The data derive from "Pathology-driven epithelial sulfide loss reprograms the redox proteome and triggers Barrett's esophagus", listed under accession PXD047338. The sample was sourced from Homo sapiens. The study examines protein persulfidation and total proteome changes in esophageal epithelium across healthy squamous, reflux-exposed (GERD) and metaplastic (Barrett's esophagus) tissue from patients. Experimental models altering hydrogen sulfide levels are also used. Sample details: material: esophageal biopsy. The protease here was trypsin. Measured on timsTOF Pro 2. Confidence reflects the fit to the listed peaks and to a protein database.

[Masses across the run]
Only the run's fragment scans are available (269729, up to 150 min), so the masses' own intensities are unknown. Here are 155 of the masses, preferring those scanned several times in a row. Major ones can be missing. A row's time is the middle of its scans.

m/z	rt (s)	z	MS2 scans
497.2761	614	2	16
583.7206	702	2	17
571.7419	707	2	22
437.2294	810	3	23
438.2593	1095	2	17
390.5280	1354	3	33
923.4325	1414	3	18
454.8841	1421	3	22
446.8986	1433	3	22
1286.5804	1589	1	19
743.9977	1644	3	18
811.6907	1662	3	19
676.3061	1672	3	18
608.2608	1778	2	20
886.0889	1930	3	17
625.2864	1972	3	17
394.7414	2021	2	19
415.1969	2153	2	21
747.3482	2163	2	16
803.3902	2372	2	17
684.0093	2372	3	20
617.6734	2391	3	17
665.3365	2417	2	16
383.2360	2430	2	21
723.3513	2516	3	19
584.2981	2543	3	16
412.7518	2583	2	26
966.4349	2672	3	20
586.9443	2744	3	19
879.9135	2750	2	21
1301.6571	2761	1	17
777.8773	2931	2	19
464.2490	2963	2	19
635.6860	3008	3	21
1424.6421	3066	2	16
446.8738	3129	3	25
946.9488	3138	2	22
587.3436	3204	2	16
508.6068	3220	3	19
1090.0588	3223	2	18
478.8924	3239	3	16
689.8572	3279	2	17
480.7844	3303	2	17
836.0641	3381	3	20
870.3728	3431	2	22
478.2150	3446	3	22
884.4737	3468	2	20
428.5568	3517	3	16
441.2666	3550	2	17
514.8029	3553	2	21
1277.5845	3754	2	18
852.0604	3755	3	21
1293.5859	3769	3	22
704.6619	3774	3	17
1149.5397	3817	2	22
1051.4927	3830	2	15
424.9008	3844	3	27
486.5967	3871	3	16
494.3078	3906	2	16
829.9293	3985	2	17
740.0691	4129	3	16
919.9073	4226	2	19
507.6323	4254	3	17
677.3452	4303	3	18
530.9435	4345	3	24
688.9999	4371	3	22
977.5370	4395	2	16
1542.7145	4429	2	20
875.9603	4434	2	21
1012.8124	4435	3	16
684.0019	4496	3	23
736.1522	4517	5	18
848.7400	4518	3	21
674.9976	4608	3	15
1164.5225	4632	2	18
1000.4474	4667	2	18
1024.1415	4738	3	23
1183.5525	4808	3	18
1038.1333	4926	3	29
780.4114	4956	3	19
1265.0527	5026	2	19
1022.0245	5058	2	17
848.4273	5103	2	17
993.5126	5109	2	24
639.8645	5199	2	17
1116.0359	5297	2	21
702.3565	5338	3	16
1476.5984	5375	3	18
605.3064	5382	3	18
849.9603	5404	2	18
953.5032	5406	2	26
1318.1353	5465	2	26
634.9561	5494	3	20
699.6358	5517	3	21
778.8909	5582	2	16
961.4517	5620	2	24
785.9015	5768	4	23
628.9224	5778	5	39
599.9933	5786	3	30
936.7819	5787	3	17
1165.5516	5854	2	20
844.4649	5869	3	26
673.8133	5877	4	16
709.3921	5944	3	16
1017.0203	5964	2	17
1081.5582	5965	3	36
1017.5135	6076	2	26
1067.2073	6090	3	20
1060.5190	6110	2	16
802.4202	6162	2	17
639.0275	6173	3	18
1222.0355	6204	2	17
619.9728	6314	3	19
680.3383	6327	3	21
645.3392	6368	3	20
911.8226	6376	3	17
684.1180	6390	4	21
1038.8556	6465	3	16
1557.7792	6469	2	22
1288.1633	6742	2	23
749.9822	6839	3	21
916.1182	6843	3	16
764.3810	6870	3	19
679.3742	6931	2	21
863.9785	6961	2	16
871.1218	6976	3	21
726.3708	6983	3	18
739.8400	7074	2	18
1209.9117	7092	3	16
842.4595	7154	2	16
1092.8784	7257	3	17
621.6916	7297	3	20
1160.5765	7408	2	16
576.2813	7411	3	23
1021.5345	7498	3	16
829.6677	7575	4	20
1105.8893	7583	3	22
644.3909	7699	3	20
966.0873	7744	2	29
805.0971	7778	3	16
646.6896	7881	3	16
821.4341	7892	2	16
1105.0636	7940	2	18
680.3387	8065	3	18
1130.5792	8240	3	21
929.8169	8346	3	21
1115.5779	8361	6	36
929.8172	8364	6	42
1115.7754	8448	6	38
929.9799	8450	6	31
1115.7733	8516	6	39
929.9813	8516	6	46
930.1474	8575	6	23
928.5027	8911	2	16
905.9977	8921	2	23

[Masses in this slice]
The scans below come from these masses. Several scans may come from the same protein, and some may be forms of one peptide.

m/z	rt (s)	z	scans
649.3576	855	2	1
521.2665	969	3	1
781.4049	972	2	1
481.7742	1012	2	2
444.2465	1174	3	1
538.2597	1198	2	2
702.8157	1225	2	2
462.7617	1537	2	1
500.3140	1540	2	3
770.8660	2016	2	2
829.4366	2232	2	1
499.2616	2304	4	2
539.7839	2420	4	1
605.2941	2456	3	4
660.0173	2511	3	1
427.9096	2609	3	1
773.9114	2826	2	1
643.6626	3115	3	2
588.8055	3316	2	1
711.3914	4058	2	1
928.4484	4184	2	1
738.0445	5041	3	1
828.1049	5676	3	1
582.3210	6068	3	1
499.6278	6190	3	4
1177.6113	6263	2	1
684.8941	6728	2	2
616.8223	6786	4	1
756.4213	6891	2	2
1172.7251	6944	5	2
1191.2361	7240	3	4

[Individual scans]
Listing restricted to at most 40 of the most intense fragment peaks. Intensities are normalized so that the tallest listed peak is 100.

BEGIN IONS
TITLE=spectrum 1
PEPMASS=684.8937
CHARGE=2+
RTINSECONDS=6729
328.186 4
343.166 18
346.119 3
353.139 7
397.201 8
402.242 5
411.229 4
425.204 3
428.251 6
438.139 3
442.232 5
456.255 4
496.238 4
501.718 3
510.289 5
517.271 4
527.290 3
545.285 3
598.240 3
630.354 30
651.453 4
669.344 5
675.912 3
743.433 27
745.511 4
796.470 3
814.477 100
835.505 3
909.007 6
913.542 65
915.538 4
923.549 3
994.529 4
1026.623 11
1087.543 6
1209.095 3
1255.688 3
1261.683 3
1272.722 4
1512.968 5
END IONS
Peak identities:
m/z 402.242: y3 +INR
m/z 517.271: y4 +D
m/z 630.354: y5 +L
m/z 743.433: y6 +I
m/z 814.477: y7 +A
m/z 913.542: y8 +V
m/z 1026.623: y9 +L
m/z 1255.688: y11 +DN
m/z 343.166: b3 +LDN
m/z 796.470: y7-H2O
m/z 835.505: b8-NH3
Top candidate: LDNLVAILDINR
Confidence: 0.99

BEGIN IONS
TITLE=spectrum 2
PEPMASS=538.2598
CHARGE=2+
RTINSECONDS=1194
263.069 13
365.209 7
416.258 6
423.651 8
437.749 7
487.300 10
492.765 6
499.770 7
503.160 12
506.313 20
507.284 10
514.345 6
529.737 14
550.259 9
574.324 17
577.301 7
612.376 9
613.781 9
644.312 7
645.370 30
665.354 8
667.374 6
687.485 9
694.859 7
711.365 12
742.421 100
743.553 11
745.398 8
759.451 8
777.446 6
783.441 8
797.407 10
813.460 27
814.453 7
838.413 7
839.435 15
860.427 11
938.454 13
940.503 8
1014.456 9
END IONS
Peak identities:
m/z 416.258: y4
m/z 487.300: y5 +A
m/z 574.324: y6 +S
m/z 645.370: y7 +A
m/z 742.421: y8 +P
m/z 813.460: y9 +A
m/z 263.069: b2 +M[Oxidation]D
Top candidate: M[Oxidation]DAPASAAAVR
Confidence: 0.99

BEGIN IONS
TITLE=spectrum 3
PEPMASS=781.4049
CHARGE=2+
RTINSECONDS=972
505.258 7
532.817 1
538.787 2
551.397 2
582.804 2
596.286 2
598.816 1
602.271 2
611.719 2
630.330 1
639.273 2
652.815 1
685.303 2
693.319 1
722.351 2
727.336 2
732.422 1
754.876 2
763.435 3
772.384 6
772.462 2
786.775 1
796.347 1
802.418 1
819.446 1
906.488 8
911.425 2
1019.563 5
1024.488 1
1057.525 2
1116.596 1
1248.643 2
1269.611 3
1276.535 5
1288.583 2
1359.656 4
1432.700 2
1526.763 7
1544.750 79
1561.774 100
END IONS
Peak identities:
m/z 505.258: y4
m/z 732.422: y6 +VK
m/z 819.446: y7 +S
m/z 906.488: y8 +S
m/z 1019.563: y9 +L
m/z 1248.643: y11 +DN
m/z 1057.525: b10
m/z 802.418: y7-NH3
m/z 1116.596: y10-NH3
m/z 1359.656: y12-NH3
m/z 639.273: b6-NH3
m/z 911.425: b9-H2O
m/z 1269.611: b12-H2O
m/z 772.384: parent-H2O^2
m/z 1561.774: parent
Top candidate: QGQDNLSSVKETQK
Confidence: 0.90

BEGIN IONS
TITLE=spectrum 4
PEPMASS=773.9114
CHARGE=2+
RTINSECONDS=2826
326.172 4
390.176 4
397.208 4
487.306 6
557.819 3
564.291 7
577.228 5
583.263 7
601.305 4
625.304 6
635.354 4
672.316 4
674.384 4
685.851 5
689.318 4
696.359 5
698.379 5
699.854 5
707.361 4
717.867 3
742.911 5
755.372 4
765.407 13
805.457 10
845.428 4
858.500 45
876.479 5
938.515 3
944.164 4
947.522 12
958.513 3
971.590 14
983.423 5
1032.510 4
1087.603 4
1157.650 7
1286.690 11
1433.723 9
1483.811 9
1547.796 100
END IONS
Peak identities:
m/z 674.384: y6
m/z 858.500: y8 +AI
m/z 971.590: y9 +I
m/z 1157.650: y11 +AD
m/z 1286.690: y12 +E
m/z 1433.723: y13 +M[Oxidation]
m/z 390.176: b3 +LM[Oxidation]E
m/z 689.318: b6 +ADI
m/z 326.172: b3-CH4SO
m/z 397.208: b4-CH4SO
m/z 696.359: b7-CH4SO
m/z 765.407: parent-NH3^2
Top candidate: LM[Oxidation]EADIAIQGDKVK
Confidence: 0.90

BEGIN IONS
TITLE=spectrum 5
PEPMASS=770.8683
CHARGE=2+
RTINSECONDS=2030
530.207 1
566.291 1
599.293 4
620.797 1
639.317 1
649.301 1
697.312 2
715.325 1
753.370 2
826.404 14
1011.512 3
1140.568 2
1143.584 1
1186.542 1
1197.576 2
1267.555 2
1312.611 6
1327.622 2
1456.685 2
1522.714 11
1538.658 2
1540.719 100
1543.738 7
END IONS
Peak identities:
m/z 566.291: y4
m/z 826.404: y6 +PY
m/z 1011.512: y8 +GK
m/z 1140.568: y9 +E
m/z 1197.576: y10 +G
m/z 599.293: y10^2
m/z 1312.611: y11 +D
m/z 530.207: b5
m/z 715.325: b7 +GK
m/z 1267.555: b11
m/z 697.312: b7-H2O
m/z 1540.719: parent
Top candidate: EVDGEGKPYYEVR
Confidence: 0.99

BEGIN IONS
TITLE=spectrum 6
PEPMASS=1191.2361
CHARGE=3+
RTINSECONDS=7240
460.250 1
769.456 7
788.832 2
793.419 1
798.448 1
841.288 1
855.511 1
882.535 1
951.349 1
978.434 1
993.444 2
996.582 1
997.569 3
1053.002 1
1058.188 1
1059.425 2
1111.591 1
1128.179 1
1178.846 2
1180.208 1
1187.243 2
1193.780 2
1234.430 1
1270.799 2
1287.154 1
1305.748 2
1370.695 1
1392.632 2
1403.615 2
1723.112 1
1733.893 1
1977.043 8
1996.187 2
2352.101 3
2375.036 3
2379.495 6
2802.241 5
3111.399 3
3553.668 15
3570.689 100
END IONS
Peak identities:
m/z 460.250: y4
m/z 769.456: y7 +PVL
m/z 882.535: y8 +L
m/z 996.582: y9 +N
m/z 793.419: y15^2
m/z 1977.043: y18 +PFF
m/z 993.444: b18^2
m/z 2375.036: b22
m/z 2802.241: b26
m/z 788.832: b15-H2O^2
m/z 1392.632: b26-H2O^2
m/z 3570.689: parent
Top candidate: ASTVM[Oxidation]YHPEGESSTTPFFSTNSSLNLPVLEVGR with an M+1 precursor
Confidence: 0.55

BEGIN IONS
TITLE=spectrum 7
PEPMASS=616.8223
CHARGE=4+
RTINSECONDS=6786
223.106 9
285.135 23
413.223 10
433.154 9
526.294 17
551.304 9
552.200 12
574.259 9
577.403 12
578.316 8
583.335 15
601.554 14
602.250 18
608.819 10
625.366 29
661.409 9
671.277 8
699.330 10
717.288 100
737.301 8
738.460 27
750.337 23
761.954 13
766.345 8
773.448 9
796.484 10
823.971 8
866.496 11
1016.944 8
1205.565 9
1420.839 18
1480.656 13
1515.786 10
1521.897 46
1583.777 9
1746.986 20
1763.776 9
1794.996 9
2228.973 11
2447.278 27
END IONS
Peak identities:
m/z 526.294: y4
m/z 625.366: y5 +V
m/z 738.460: y6 +L
m/z 866.496: y7 +Q
m/z 1420.839: y12
m/z 1521.897: y13 +T
m/z 583.335: y15^3 +PE
m/z 285.135: b2 +FH
m/z 602.250: b5 +STE
m/z 717.288: b6 +D
m/z 574.259: a5
m/z 433.154: STED internal
Top candidate: FHSTEDPETVDKIVQLVLHEK
Confidence: 0.90

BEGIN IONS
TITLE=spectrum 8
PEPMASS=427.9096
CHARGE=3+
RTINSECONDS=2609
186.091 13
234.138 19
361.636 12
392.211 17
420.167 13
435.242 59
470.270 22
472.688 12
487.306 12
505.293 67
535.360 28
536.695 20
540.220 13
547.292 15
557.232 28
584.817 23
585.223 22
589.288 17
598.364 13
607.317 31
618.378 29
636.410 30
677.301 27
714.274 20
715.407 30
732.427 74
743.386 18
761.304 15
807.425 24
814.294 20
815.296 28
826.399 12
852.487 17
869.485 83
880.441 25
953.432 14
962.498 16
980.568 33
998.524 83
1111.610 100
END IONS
Peak identities:
m/z 392.211: y4
m/z 505.293: y5 +L
m/z 618.378: y6 +L
m/z 732.427: y7 +N
m/z 869.485: y8 +H
m/z 435.242: y8^2
m/z 998.524: y9 +E
m/z 1111.610: y10 +I
m/z 715.407: y7-NH3
Top candidate: AVIEHNLLSASK
Confidence: 0.99

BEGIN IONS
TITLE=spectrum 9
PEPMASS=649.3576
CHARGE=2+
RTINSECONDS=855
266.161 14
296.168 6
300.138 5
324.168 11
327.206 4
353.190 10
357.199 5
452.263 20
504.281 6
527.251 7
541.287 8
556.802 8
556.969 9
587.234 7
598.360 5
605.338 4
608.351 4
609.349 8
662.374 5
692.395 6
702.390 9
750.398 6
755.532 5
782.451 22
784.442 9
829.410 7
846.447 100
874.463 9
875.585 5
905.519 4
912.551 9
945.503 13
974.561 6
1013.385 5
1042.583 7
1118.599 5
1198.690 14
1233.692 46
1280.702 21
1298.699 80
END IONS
Peak identities:
m/z 605.338: y5
m/z 662.374: y6 +G
m/z 846.447: y8 +PS
m/z 974.561: y9 +K
m/z 324.168: b3 +VSH
m/z 452.263: b4 +K
m/z 905.519: b9
m/z 782.451: y8-CH4SO
m/z 829.410: y8-NH3
m/z 296.168: a3
Top candidate: VSHKPSGLVM[Oxidation]AR
Confidence: 0.90

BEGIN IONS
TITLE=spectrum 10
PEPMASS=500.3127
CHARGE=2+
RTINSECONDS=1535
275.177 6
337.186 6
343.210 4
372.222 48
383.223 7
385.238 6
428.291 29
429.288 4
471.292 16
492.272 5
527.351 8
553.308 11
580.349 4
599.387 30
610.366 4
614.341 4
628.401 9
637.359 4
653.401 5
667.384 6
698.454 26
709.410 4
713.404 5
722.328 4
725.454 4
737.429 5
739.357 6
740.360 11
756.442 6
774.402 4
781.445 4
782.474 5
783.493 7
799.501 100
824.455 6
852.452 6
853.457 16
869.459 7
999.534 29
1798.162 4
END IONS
Peak identities:
m/z 372.222: y3 +PQK
m/z 471.292: y4 +V
m/z 599.387: y5 +K
m/z 698.454: y6 +V
m/z 799.501: y7 +T
m/z 628.401: b6
m/z 725.454: b7 +P
m/z 782.474: y7-NH3
Top candidate: TVTVKVPQK
Confidence: 0.99

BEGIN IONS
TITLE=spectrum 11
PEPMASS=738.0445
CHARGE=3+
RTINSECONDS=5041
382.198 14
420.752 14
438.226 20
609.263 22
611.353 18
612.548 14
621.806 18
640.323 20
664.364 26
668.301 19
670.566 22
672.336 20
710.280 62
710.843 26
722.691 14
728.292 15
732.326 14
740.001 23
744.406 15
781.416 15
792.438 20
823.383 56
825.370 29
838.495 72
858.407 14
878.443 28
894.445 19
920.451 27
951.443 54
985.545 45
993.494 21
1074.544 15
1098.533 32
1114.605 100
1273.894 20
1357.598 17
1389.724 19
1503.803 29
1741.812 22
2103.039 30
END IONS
Peak identities:
m/z 609.263: y5
m/z 823.383: y7 +LT
m/z 951.443: y8 +Q
m/z 1098.533: y9 +F
m/z 611.353: b5
m/z 838.495: b7 +QV
m/z 985.545: b8 +F
m/z 1114.605: b9 +E
m/z 1389.724: b11 +FQ
m/z 1357.598: y11-NH3
Top candidate: IRQNVQVFEFQLTAEDM[Oxidation]K
Confidence: 0.90

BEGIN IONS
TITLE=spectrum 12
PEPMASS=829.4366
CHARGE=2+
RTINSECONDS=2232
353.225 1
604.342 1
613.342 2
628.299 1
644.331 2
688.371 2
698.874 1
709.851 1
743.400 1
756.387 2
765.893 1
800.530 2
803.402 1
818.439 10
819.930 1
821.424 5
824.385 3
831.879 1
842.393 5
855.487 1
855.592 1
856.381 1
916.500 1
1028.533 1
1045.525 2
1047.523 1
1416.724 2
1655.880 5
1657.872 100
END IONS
Peak identities:
m/z 688.371: y5
m/z 803.402: y6 +D
m/z 916.500: y7 +L
m/z 1045.525: y8 +E
m/z 644.331: y10^2 +EL
m/z 1416.724: y11 +E
m/z 855.487: b7
m/z 756.387: b12^2
m/z 353.225: b3-H2O
m/z 1657.872: parent
Top candidate: KLEELELDEQQRK
Confidence: 0.90

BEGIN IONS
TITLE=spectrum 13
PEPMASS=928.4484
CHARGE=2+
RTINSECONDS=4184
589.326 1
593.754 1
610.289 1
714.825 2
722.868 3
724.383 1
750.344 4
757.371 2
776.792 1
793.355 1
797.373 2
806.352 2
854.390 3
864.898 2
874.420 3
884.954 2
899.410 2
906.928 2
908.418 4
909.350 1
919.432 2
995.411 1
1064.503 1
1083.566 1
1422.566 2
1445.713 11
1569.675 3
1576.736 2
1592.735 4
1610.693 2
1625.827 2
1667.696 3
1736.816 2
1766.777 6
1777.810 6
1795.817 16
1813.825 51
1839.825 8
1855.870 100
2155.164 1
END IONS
Peak identities: none
Top candidate: not identified

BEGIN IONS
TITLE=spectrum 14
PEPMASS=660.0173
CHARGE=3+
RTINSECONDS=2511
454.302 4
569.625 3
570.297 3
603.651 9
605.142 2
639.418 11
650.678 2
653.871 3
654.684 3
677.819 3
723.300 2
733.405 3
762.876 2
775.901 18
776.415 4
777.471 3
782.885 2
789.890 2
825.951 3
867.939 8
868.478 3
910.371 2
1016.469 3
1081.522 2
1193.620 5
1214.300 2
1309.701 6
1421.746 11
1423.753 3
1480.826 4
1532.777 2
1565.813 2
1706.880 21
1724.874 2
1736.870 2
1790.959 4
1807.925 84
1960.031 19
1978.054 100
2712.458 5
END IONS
Peak identities:
m/z 454.302: y4
m/z 639.418: y6 +GK
m/z 653.871: y11^2
m/z 1421.746: y12 +D
m/z 775.901: y13^2 +E
m/z 1706.880: y15 +GV
m/z 1807.925: y16 +T
m/z 762.876: b14^2
m/z 867.939: b16^2 +PL
m/z 1532.777: y13-H2O
Top candidate: GITGVEDKESWHGKPLPK
Confidence: 0.90

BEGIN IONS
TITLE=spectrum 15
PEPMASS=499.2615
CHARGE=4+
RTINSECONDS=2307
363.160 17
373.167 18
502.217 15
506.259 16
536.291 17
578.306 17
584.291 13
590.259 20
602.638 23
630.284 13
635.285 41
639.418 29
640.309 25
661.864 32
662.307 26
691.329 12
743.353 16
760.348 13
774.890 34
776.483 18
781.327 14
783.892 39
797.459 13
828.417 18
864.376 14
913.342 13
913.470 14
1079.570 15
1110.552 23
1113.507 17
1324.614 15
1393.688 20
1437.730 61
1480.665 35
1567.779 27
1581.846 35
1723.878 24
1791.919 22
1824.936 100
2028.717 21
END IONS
Peak identities:
m/z 639.418: y6
m/z 776.483: y7 +H
m/z 661.864: y11^2
m/z 1437.730: y12 +D
m/z 783.892: y13^2 +E
m/z 584.291: b16^3
m/z 774.890: y13-H2O^2
m/z 373.167: EDK internal
Top candidate: GITGVEDKESW[Oxidation]HGKPLPK
Confidence: 0.35

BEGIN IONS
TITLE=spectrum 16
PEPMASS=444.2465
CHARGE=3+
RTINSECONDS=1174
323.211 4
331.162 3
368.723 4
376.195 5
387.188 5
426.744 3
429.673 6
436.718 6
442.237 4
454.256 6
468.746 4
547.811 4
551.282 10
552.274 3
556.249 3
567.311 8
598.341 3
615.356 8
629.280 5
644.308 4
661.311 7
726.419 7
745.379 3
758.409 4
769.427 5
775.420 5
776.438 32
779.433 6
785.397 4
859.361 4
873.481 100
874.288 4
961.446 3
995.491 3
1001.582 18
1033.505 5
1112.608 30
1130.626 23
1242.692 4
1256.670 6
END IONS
Peak identities:
m/z 551.282: y4
m/z 776.438: y6 +PK
m/z 873.481: y7 +P
m/z 1001.582: y8 +K
m/z 1130.626: y9 +E
m/z 615.356: y10^2 +V
m/z 387.188: y3-NH3
m/z 758.409: y6-H2O
m/z 1112.608: y9-H2O
m/z 323.211: KPP internal
m/z 598.341: PPKFQ internal
Top candidate: TVEKPPKFQEK
Confidence: 0.99

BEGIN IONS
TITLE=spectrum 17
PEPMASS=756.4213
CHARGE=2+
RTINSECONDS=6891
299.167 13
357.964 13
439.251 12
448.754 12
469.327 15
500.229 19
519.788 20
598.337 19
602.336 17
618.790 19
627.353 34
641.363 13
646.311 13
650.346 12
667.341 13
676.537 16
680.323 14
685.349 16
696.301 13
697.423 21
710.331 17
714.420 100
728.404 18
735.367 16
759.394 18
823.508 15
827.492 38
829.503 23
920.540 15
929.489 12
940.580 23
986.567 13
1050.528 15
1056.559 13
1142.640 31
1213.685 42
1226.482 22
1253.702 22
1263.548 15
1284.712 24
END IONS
Peak identities:
m/z 714.420: y6
m/z 827.492: y7 +L
m/z 940.580: y8 +L
m/z 1142.640: y10 +DS
m/z 1213.685: y11 +A
m/z 1284.712: y12 +A
m/z 299.167: b3 +NLA
m/z 685.349: b7
m/z 598.337: y11-H2O^2
m/z 667.341: b7-H2O
Top candidate: NLAADSLLPSLLER
Confidence: 0.90

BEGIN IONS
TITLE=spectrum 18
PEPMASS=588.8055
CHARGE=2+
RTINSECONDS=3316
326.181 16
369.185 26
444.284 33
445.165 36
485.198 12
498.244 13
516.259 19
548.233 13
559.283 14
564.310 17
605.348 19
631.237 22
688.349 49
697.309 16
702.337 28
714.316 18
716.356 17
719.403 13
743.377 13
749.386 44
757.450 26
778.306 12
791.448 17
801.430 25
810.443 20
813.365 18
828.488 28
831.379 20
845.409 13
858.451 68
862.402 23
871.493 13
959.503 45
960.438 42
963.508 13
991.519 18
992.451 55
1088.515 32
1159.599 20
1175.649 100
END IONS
Peak identities:
m/z 564.310: y4
m/z 749.386: y6 +NA
Top candidate: VDNVNAFIER
Confidence: 0.55
Apparently also in the isolation window: AFTGIEDPVTK (2+), giving y4 444.284, y6 688.349, y7 801.430, y8 858.451, y9 959.503

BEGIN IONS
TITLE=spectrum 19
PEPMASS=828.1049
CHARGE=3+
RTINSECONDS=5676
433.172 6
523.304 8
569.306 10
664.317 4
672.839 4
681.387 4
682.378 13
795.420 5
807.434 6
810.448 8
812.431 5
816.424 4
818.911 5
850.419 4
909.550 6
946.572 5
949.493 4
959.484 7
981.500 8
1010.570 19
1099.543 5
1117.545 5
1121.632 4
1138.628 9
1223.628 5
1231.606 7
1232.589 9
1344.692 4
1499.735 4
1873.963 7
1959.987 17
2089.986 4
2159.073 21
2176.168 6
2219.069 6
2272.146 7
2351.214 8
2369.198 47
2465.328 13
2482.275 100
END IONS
Peak identities:
m/z 569.306: y4
m/z 810.448: y6 +QL
m/z 1010.570: y8 +TV
m/z 1138.628: y9 +Q
m/z 1959.987: y17
m/z 2159.073: y19 +AQ
m/z 2272.146: y20 +L
m/z 2369.198: y21 +P
m/z 681.387: b7
m/z 959.484: b9 +DY
m/z 1117.545: b11 +GT
m/z 1231.606: b12 +N
m/z 1344.692: b13 +L
m/z 946.572: y8-CH4SO
m/z 2351.214: y21-H2O
m/z 1099.543: b11-H2O
Top candidate: LPLAQSADYGTNLQTVQLFM[Oxidation]KK
Confidence: 0.99

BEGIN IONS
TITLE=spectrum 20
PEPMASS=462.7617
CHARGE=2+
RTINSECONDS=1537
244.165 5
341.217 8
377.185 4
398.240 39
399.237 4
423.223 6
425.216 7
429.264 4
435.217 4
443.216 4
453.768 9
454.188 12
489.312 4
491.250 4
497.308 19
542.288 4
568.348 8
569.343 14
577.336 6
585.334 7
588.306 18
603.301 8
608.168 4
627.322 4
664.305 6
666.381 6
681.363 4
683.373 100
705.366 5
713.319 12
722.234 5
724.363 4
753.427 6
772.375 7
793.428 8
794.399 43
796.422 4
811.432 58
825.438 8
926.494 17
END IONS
Peak identities:
m/z 244.165: y2 +PK
m/z 341.217: y3 +P
m/z 398.240: y4 +G
m/z 497.308: y5 +V
m/z 568.348: y6 +A
m/z 683.373: y7 +D
m/z 811.432: y8 +Q
m/z 681.363: b7
m/z 793.428: y8-H2O
m/z 794.399: y8-NH3
Top candidate: LQDAVGPPK
Confidence: 0.98

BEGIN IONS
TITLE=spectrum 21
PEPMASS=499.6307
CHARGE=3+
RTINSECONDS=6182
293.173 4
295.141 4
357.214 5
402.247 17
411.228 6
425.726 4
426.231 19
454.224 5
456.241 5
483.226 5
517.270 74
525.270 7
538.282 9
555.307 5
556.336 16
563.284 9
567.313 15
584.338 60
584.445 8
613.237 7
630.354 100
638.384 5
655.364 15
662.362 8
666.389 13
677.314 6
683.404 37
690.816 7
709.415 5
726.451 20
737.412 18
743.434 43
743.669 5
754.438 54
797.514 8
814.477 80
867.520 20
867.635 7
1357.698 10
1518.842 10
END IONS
Against scan 1, the neutral mass is about 128.10 Da heavier. The peaks in common include that scan's y3, y4, y5, y6 and y7.
Peak identities:
m/z 402.247: y3 +INR
m/z 517.270: y4 +D
m/z 630.354: y5 +L
m/z 743.434: y6 +I
m/z 814.477: y7 +A
m/z 357.214: b3 +KLD
m/z 584.338: b5 +NL
m/z 683.404: b6 +V
m/z 754.438: b7 +A
m/z 867.520: b8 +I
m/z 454.224: b4-NH3
m/z 567.313: b5-NH3
m/z 666.389: b6-NH3
m/z 737.412: b7-NH3
m/z 726.451: a7
m/z 456.241: LDNL internal
Top candidate: KLDNLVAILDINR
Confidence: 0.99

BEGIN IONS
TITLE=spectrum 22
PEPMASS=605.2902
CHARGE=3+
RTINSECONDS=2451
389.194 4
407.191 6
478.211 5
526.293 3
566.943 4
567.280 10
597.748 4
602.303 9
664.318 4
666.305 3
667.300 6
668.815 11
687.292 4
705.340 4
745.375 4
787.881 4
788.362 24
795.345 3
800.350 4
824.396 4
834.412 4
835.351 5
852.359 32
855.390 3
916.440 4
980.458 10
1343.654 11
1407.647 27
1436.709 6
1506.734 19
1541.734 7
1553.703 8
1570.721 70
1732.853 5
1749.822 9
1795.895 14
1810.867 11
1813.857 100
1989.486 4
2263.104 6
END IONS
Peak identities:
m/z 666.305: y5
m/z 795.345: y6 +E
m/z 852.359: y7 +G
m/z 980.458: y8 +K
m/z 668.815: y11^2 +ENL
m/z 1407.647: y12 +A
m/z 1570.721: y13 +Y
m/z 566.943: y14^3 +K
m/z 407.191: b3 +DKY
m/z 834.412: b7
m/z 602.303: y5-CH4SO
m/z 788.362: y7-CH4SO
m/z 835.351: y7-NH3
m/z 1506.734: y13-CH4SO
m/z 1553.703: y13-NH3
m/z 1813.857: parent
Top candidate: DKYAENLKGESAM[Oxidation]WR
Confidence: 0.99

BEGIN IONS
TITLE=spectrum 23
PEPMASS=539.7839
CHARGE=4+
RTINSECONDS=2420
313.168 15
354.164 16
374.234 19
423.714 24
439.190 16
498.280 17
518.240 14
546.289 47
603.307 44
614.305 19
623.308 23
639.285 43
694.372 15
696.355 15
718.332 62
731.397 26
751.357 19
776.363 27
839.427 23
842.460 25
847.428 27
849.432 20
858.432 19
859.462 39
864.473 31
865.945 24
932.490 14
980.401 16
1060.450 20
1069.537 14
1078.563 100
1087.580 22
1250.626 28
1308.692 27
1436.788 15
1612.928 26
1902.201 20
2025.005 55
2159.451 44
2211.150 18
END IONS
Peak identities:
m/z 603.307: y5
m/z 718.332: y6 +D
m/z 423.714: y7^2 +K
m/z 1087.580: y10 +AGL
m/z 1250.626: y11 +Y
m/z 1069.537: b9
m/z 2025.005: y18-H2O
m/z 623.308: b6-H2O
Top candidate: LQGQVDKHYAGLKDVAEER
Confidence: 0.90

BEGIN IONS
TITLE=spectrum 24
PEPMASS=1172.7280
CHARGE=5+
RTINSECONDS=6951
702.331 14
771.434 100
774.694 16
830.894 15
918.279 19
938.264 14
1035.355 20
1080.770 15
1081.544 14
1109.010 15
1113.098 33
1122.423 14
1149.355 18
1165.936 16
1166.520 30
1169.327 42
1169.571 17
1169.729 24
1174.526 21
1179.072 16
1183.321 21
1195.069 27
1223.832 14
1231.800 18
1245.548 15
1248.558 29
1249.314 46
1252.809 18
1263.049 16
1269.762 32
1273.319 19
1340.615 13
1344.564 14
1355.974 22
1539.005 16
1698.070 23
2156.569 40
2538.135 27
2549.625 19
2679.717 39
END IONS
Peak identities: none
Top candidate: no peptide assigned

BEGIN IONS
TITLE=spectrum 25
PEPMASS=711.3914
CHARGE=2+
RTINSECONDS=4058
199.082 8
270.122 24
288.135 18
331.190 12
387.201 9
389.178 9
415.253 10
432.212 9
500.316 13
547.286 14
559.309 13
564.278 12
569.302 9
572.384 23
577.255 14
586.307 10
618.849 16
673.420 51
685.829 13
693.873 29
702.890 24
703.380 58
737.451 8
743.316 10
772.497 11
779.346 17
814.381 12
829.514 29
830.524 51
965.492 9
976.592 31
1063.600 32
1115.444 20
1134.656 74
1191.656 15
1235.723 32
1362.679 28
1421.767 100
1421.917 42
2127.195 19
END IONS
Peak identities:
m/z 572.384: y5
m/z 673.420: y6 +T
m/z 772.497: y7 +V
m/z 829.514: y8 +G
m/z 415.253: y8^2
m/z 976.592: y9 +F
m/z 1063.600: y10 +S
m/z 1134.656: y11 +A
m/z 1235.723: y12 +T
m/z 288.135: b2 +WT
m/z 559.309: y11-NH3^2
m/z 270.122: b2-H2O
m/z 586.307: b11-NH3^2
m/z 702.890: parent-NH3^2
Top candidate: WTASFGVTIKPSK
Confidence: 0.99

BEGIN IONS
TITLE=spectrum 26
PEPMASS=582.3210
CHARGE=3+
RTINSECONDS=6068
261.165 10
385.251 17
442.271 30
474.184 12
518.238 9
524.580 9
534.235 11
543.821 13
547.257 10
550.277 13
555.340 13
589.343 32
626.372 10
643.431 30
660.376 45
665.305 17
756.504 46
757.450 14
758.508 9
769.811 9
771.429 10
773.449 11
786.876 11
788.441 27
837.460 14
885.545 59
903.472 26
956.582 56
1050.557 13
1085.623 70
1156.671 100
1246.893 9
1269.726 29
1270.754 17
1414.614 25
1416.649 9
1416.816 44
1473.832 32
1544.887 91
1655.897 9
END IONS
Peak identities:
m/z 756.504: y6
m/z 885.545: y7 +E
m/z 956.582: y8 +A
m/z 1085.623: y9 +E
m/z 1156.671: y10 +A
m/z 1416.816: y12 +FL
m/z 1473.832: y13 +G
m/z 837.460: y15^2 +EA
m/z 626.372: y11-H2O^2
m/z 1655.897: y15-H2O
Top candidate: AEAGFLAEAELLNLRK
Confidence: 0.99

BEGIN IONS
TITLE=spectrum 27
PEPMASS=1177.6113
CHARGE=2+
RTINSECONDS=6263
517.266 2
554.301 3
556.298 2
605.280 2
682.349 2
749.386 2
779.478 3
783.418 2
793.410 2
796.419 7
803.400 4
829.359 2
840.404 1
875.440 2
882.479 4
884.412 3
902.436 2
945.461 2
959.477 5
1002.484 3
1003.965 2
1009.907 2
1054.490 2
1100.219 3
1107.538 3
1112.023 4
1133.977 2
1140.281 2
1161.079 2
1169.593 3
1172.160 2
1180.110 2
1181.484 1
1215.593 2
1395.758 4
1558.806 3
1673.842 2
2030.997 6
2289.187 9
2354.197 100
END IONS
Relative to scan 19, this peptide measures about 128.08 Da lighter. Recurring here: scan 19's b9. Moved by the same mass: scan 19's y6 to 682.349 (y5 here), y8 to 882.479 (y7 here), y19 to 2030.997 (y18 here).
Peak identities:
m/z 554.301: y4
m/z 682.349: y5 +Q
m/z 882.479: y7 +TV
m/z 1558.806: y13
m/z 1673.842: y14 +D
m/z 2030.997: y18
m/z 796.419: b8
m/z 959.477: b9 +Y
m/z 2354.197: parent
Top candidate: LPLAQSADYGTNLQTVQLFM[Oxidation]K
Confidence: 0.90

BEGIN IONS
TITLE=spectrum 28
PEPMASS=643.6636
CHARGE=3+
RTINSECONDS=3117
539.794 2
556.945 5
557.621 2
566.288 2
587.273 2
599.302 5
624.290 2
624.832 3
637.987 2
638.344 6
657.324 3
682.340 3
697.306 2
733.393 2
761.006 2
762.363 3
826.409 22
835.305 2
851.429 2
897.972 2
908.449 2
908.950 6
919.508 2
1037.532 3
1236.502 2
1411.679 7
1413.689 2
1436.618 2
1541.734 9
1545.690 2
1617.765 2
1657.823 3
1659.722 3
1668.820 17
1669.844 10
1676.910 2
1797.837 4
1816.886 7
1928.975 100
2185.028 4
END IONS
Compared with scan 5, this peptide measures about 388.25 Da heavier. Recurring here: scan 5's y4, y6 and y10^2.
Peak identities:
m/z 566.288: y4
m/z 826.409: y6 +PY
m/z 599.302: y10^2
m/z 1411.679: y12 +VD
m/z 1668.820: y14 +KE
m/z 556.945: y14^3
m/z 908.449: y15^2 +F
m/z 682.340: b12^2
m/z 762.363: y13-NH3^2
m/z 637.987: parent-NH3^3
m/z 1928.975: parent
Top candidate: LFKEVDGEGKPYYEVR
Confidence: 0.90

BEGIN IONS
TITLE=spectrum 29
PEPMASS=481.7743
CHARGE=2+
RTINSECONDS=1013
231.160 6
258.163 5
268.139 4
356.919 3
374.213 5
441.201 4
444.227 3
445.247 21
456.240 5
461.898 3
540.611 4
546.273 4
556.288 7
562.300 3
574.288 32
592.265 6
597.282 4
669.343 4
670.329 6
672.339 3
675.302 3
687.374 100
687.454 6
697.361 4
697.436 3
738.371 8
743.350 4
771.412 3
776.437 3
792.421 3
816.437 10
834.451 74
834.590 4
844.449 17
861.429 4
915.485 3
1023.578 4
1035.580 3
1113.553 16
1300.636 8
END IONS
Peak identities:
m/z 374.213: y3 +AQR
m/z 445.247: y4 +A
m/z 574.288: y5 +E
m/z 687.374: y6 +I
m/z 834.451: y7 +F
m/z 556.288: y5-H2O
m/z 816.437: y7-H2O
m/z 258.163: b2-H2O
m/z 771.412: b7-NH3
Top candidate: KFIEAAQR
Confidence: 0.95

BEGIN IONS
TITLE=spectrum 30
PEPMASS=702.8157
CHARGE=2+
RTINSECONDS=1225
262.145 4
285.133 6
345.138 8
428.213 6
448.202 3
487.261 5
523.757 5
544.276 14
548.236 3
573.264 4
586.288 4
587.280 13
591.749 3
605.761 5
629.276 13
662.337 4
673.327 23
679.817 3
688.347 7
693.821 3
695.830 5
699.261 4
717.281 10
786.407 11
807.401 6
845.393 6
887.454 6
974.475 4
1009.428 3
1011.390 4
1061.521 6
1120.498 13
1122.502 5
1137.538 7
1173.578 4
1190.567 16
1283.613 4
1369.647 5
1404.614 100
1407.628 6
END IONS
Peak identities:
m/z 688.347: y6
m/z 1120.498: y10
m/z 629.276: y11^2 +H
m/z 285.133: b2 +FH
m/z 717.281: b6
m/z 699.261: b6-H2O
m/z 1404.614: parent
Top candidate: FHSTEDPETVDK
Confidence: 0.90
Apparently also in the isolation window: SQESSTLEGGPSAR (2+), giving b3 345.138, y5 487.261, y7 673.327, y8 786.407, y9 887.454, y11 1061.521, y12 1190.567

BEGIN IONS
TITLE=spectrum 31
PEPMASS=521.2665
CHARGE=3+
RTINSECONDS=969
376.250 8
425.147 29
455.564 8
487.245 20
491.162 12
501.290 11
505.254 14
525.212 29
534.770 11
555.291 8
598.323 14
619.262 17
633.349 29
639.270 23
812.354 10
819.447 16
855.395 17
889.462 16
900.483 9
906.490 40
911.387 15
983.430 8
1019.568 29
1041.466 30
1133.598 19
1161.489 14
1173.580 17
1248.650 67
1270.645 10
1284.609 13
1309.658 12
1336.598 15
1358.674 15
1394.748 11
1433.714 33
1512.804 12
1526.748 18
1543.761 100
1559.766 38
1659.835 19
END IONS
Same neutral mass as scan 3, at another charge and at about the same time. Shared peaks include that scan's y4, y7, y8, y9 and y11.
Peak identities:
m/z 505.254: y4
m/z 633.349: y5 +K
m/z 819.447: y7 +SV
m/z 906.490: y8 +S
m/z 1019.568: y9 +L
m/z 1133.598: y10 +N
m/z 1248.650: y11 +D
m/z 1433.714: y13 +GQ
m/z 487.245: y4-H2O
m/z 889.462: y8-NH3
m/z 501.290: y9-H2O^2
m/z 1358.674: y12-H2O
m/z 525.212: b5-H2O
m/z 639.270: b6-NH3
m/z 812.354: b8-H2O
Top candidate: QGQDNLSSVKETQK
Confidence: 0.99

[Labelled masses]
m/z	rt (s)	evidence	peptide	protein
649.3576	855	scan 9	VSHKPSGLVM[Oxidation]AR	MAP2K1
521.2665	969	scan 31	QGQDNLSSVKETQK	ERP29
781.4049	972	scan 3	QGQDNLSSVKETQK	ERP29
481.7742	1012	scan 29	KFIEAAQR	COPS4
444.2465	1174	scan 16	TVEKPPKFQEK	SPTB
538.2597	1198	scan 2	M[Oxidation]DAPASAAAVR	AKR7A2
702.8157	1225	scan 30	FHSTEDPETVDK	TMPRSS11E
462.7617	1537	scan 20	LQDAVGPPK	TMPRSS11E (or a close relative)
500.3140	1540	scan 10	TVTVKVPQK	ALDH2
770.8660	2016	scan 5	EVDGEGKPYYEVR	DPP3
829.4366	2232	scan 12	KLEELELDEQQRK	MAP2K1
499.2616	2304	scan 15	GITGVEDKESW[Oxidation]HGKPLPK (only a guess)	TKT, if the peptide is right
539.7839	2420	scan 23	LQGQVDKHYAGLKDVAEER	SPTB
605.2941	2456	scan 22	DKYAENLKGESAM[Oxidation]WR	GOLGA2
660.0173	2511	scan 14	GITGVEDKESWHGKPLPK	TKT
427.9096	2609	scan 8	AVIEHNLLSASK	COPS4
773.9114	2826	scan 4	LM[Oxidation]EADIAIQGDKVK	SPTB
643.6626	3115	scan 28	LFKEVDGEGKPYYEVR	DPP3
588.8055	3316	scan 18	VDNVNAFIER (uncertain)	SPTB, if the peptide is right
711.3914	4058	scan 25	WTASFGVTIKPSK	TMPRSS11E
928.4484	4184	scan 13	not assigned	-
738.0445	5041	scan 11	IRQNVQVFEFQLTAEDM[Oxidation]K	AKR1C3
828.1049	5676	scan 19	LPLAQSADYGTNLQTVQLFM[Oxidation]KK	SPTB
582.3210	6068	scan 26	AEAGFLAEAELLNLRK	TKT
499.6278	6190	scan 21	KLDNLVAILDINR	TKT
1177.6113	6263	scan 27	LPLAQSADYGTNLQTVQLFM[Oxidation]K	SPTB
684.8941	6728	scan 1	LDNLVAILDINR	TKT
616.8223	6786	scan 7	FHSTEDPETVDKIVQLVLHEK	TMPRSS11E
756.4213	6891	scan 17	NLAADSLLPSLLER	DOCK6
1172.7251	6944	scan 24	not assigned	-
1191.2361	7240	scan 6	ASTVM[Oxidation]YHPEGESSTTPFFSTNSSLNLPVLEVGR with an M+1 precursor (uncertain)	BCL10, if the peptide is right

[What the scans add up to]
- Scans 1, 14, 21 and 26: 4 peptides of Transketolase (TKT, P29401). These scans cover residues 87-102, 174-186 and 247-264 of its 623 residues. Scan 15 may belong here too.
- Scans 4, 16, 19, 23 and 27: 5 peptides of Spectrin beta chain, erythrocytic (SPTB, P11277). These scans cover residues 349-359, 572-585, 1498-1519 and 1664-1682 of its 2137 residues. Scan 18 may belong here too.
- Scans 5 and 28: 2 peptides of Dipeptidyl peptidase 3 (DPP3, Q9NY33). These scans cover residues 200-215 of its 737 residues.
- Scans 7, 20, 25 and 30: 4 peptides of Transmembrane protease serine 11E (TMPRSS11E, Q9UL52). These scans cover residues 125-154 and 243-255 of its 423 residues. 1 of the peptides could also come from a close relative.
- Scans 8 and 29: 2 peptides of COP9 signalosome complex subunit 4 (COPS4, Q9BT78). These scans cover residues 200-207 and 303-314 of its 406 residues.
- Scans 9 and 12: 2 peptides of Dual specificity mitogen-activated protein kinase kinase 1 (MAP2K1, Q02750). These scans cover residues 36-48 and 85-96 of its 393 residues.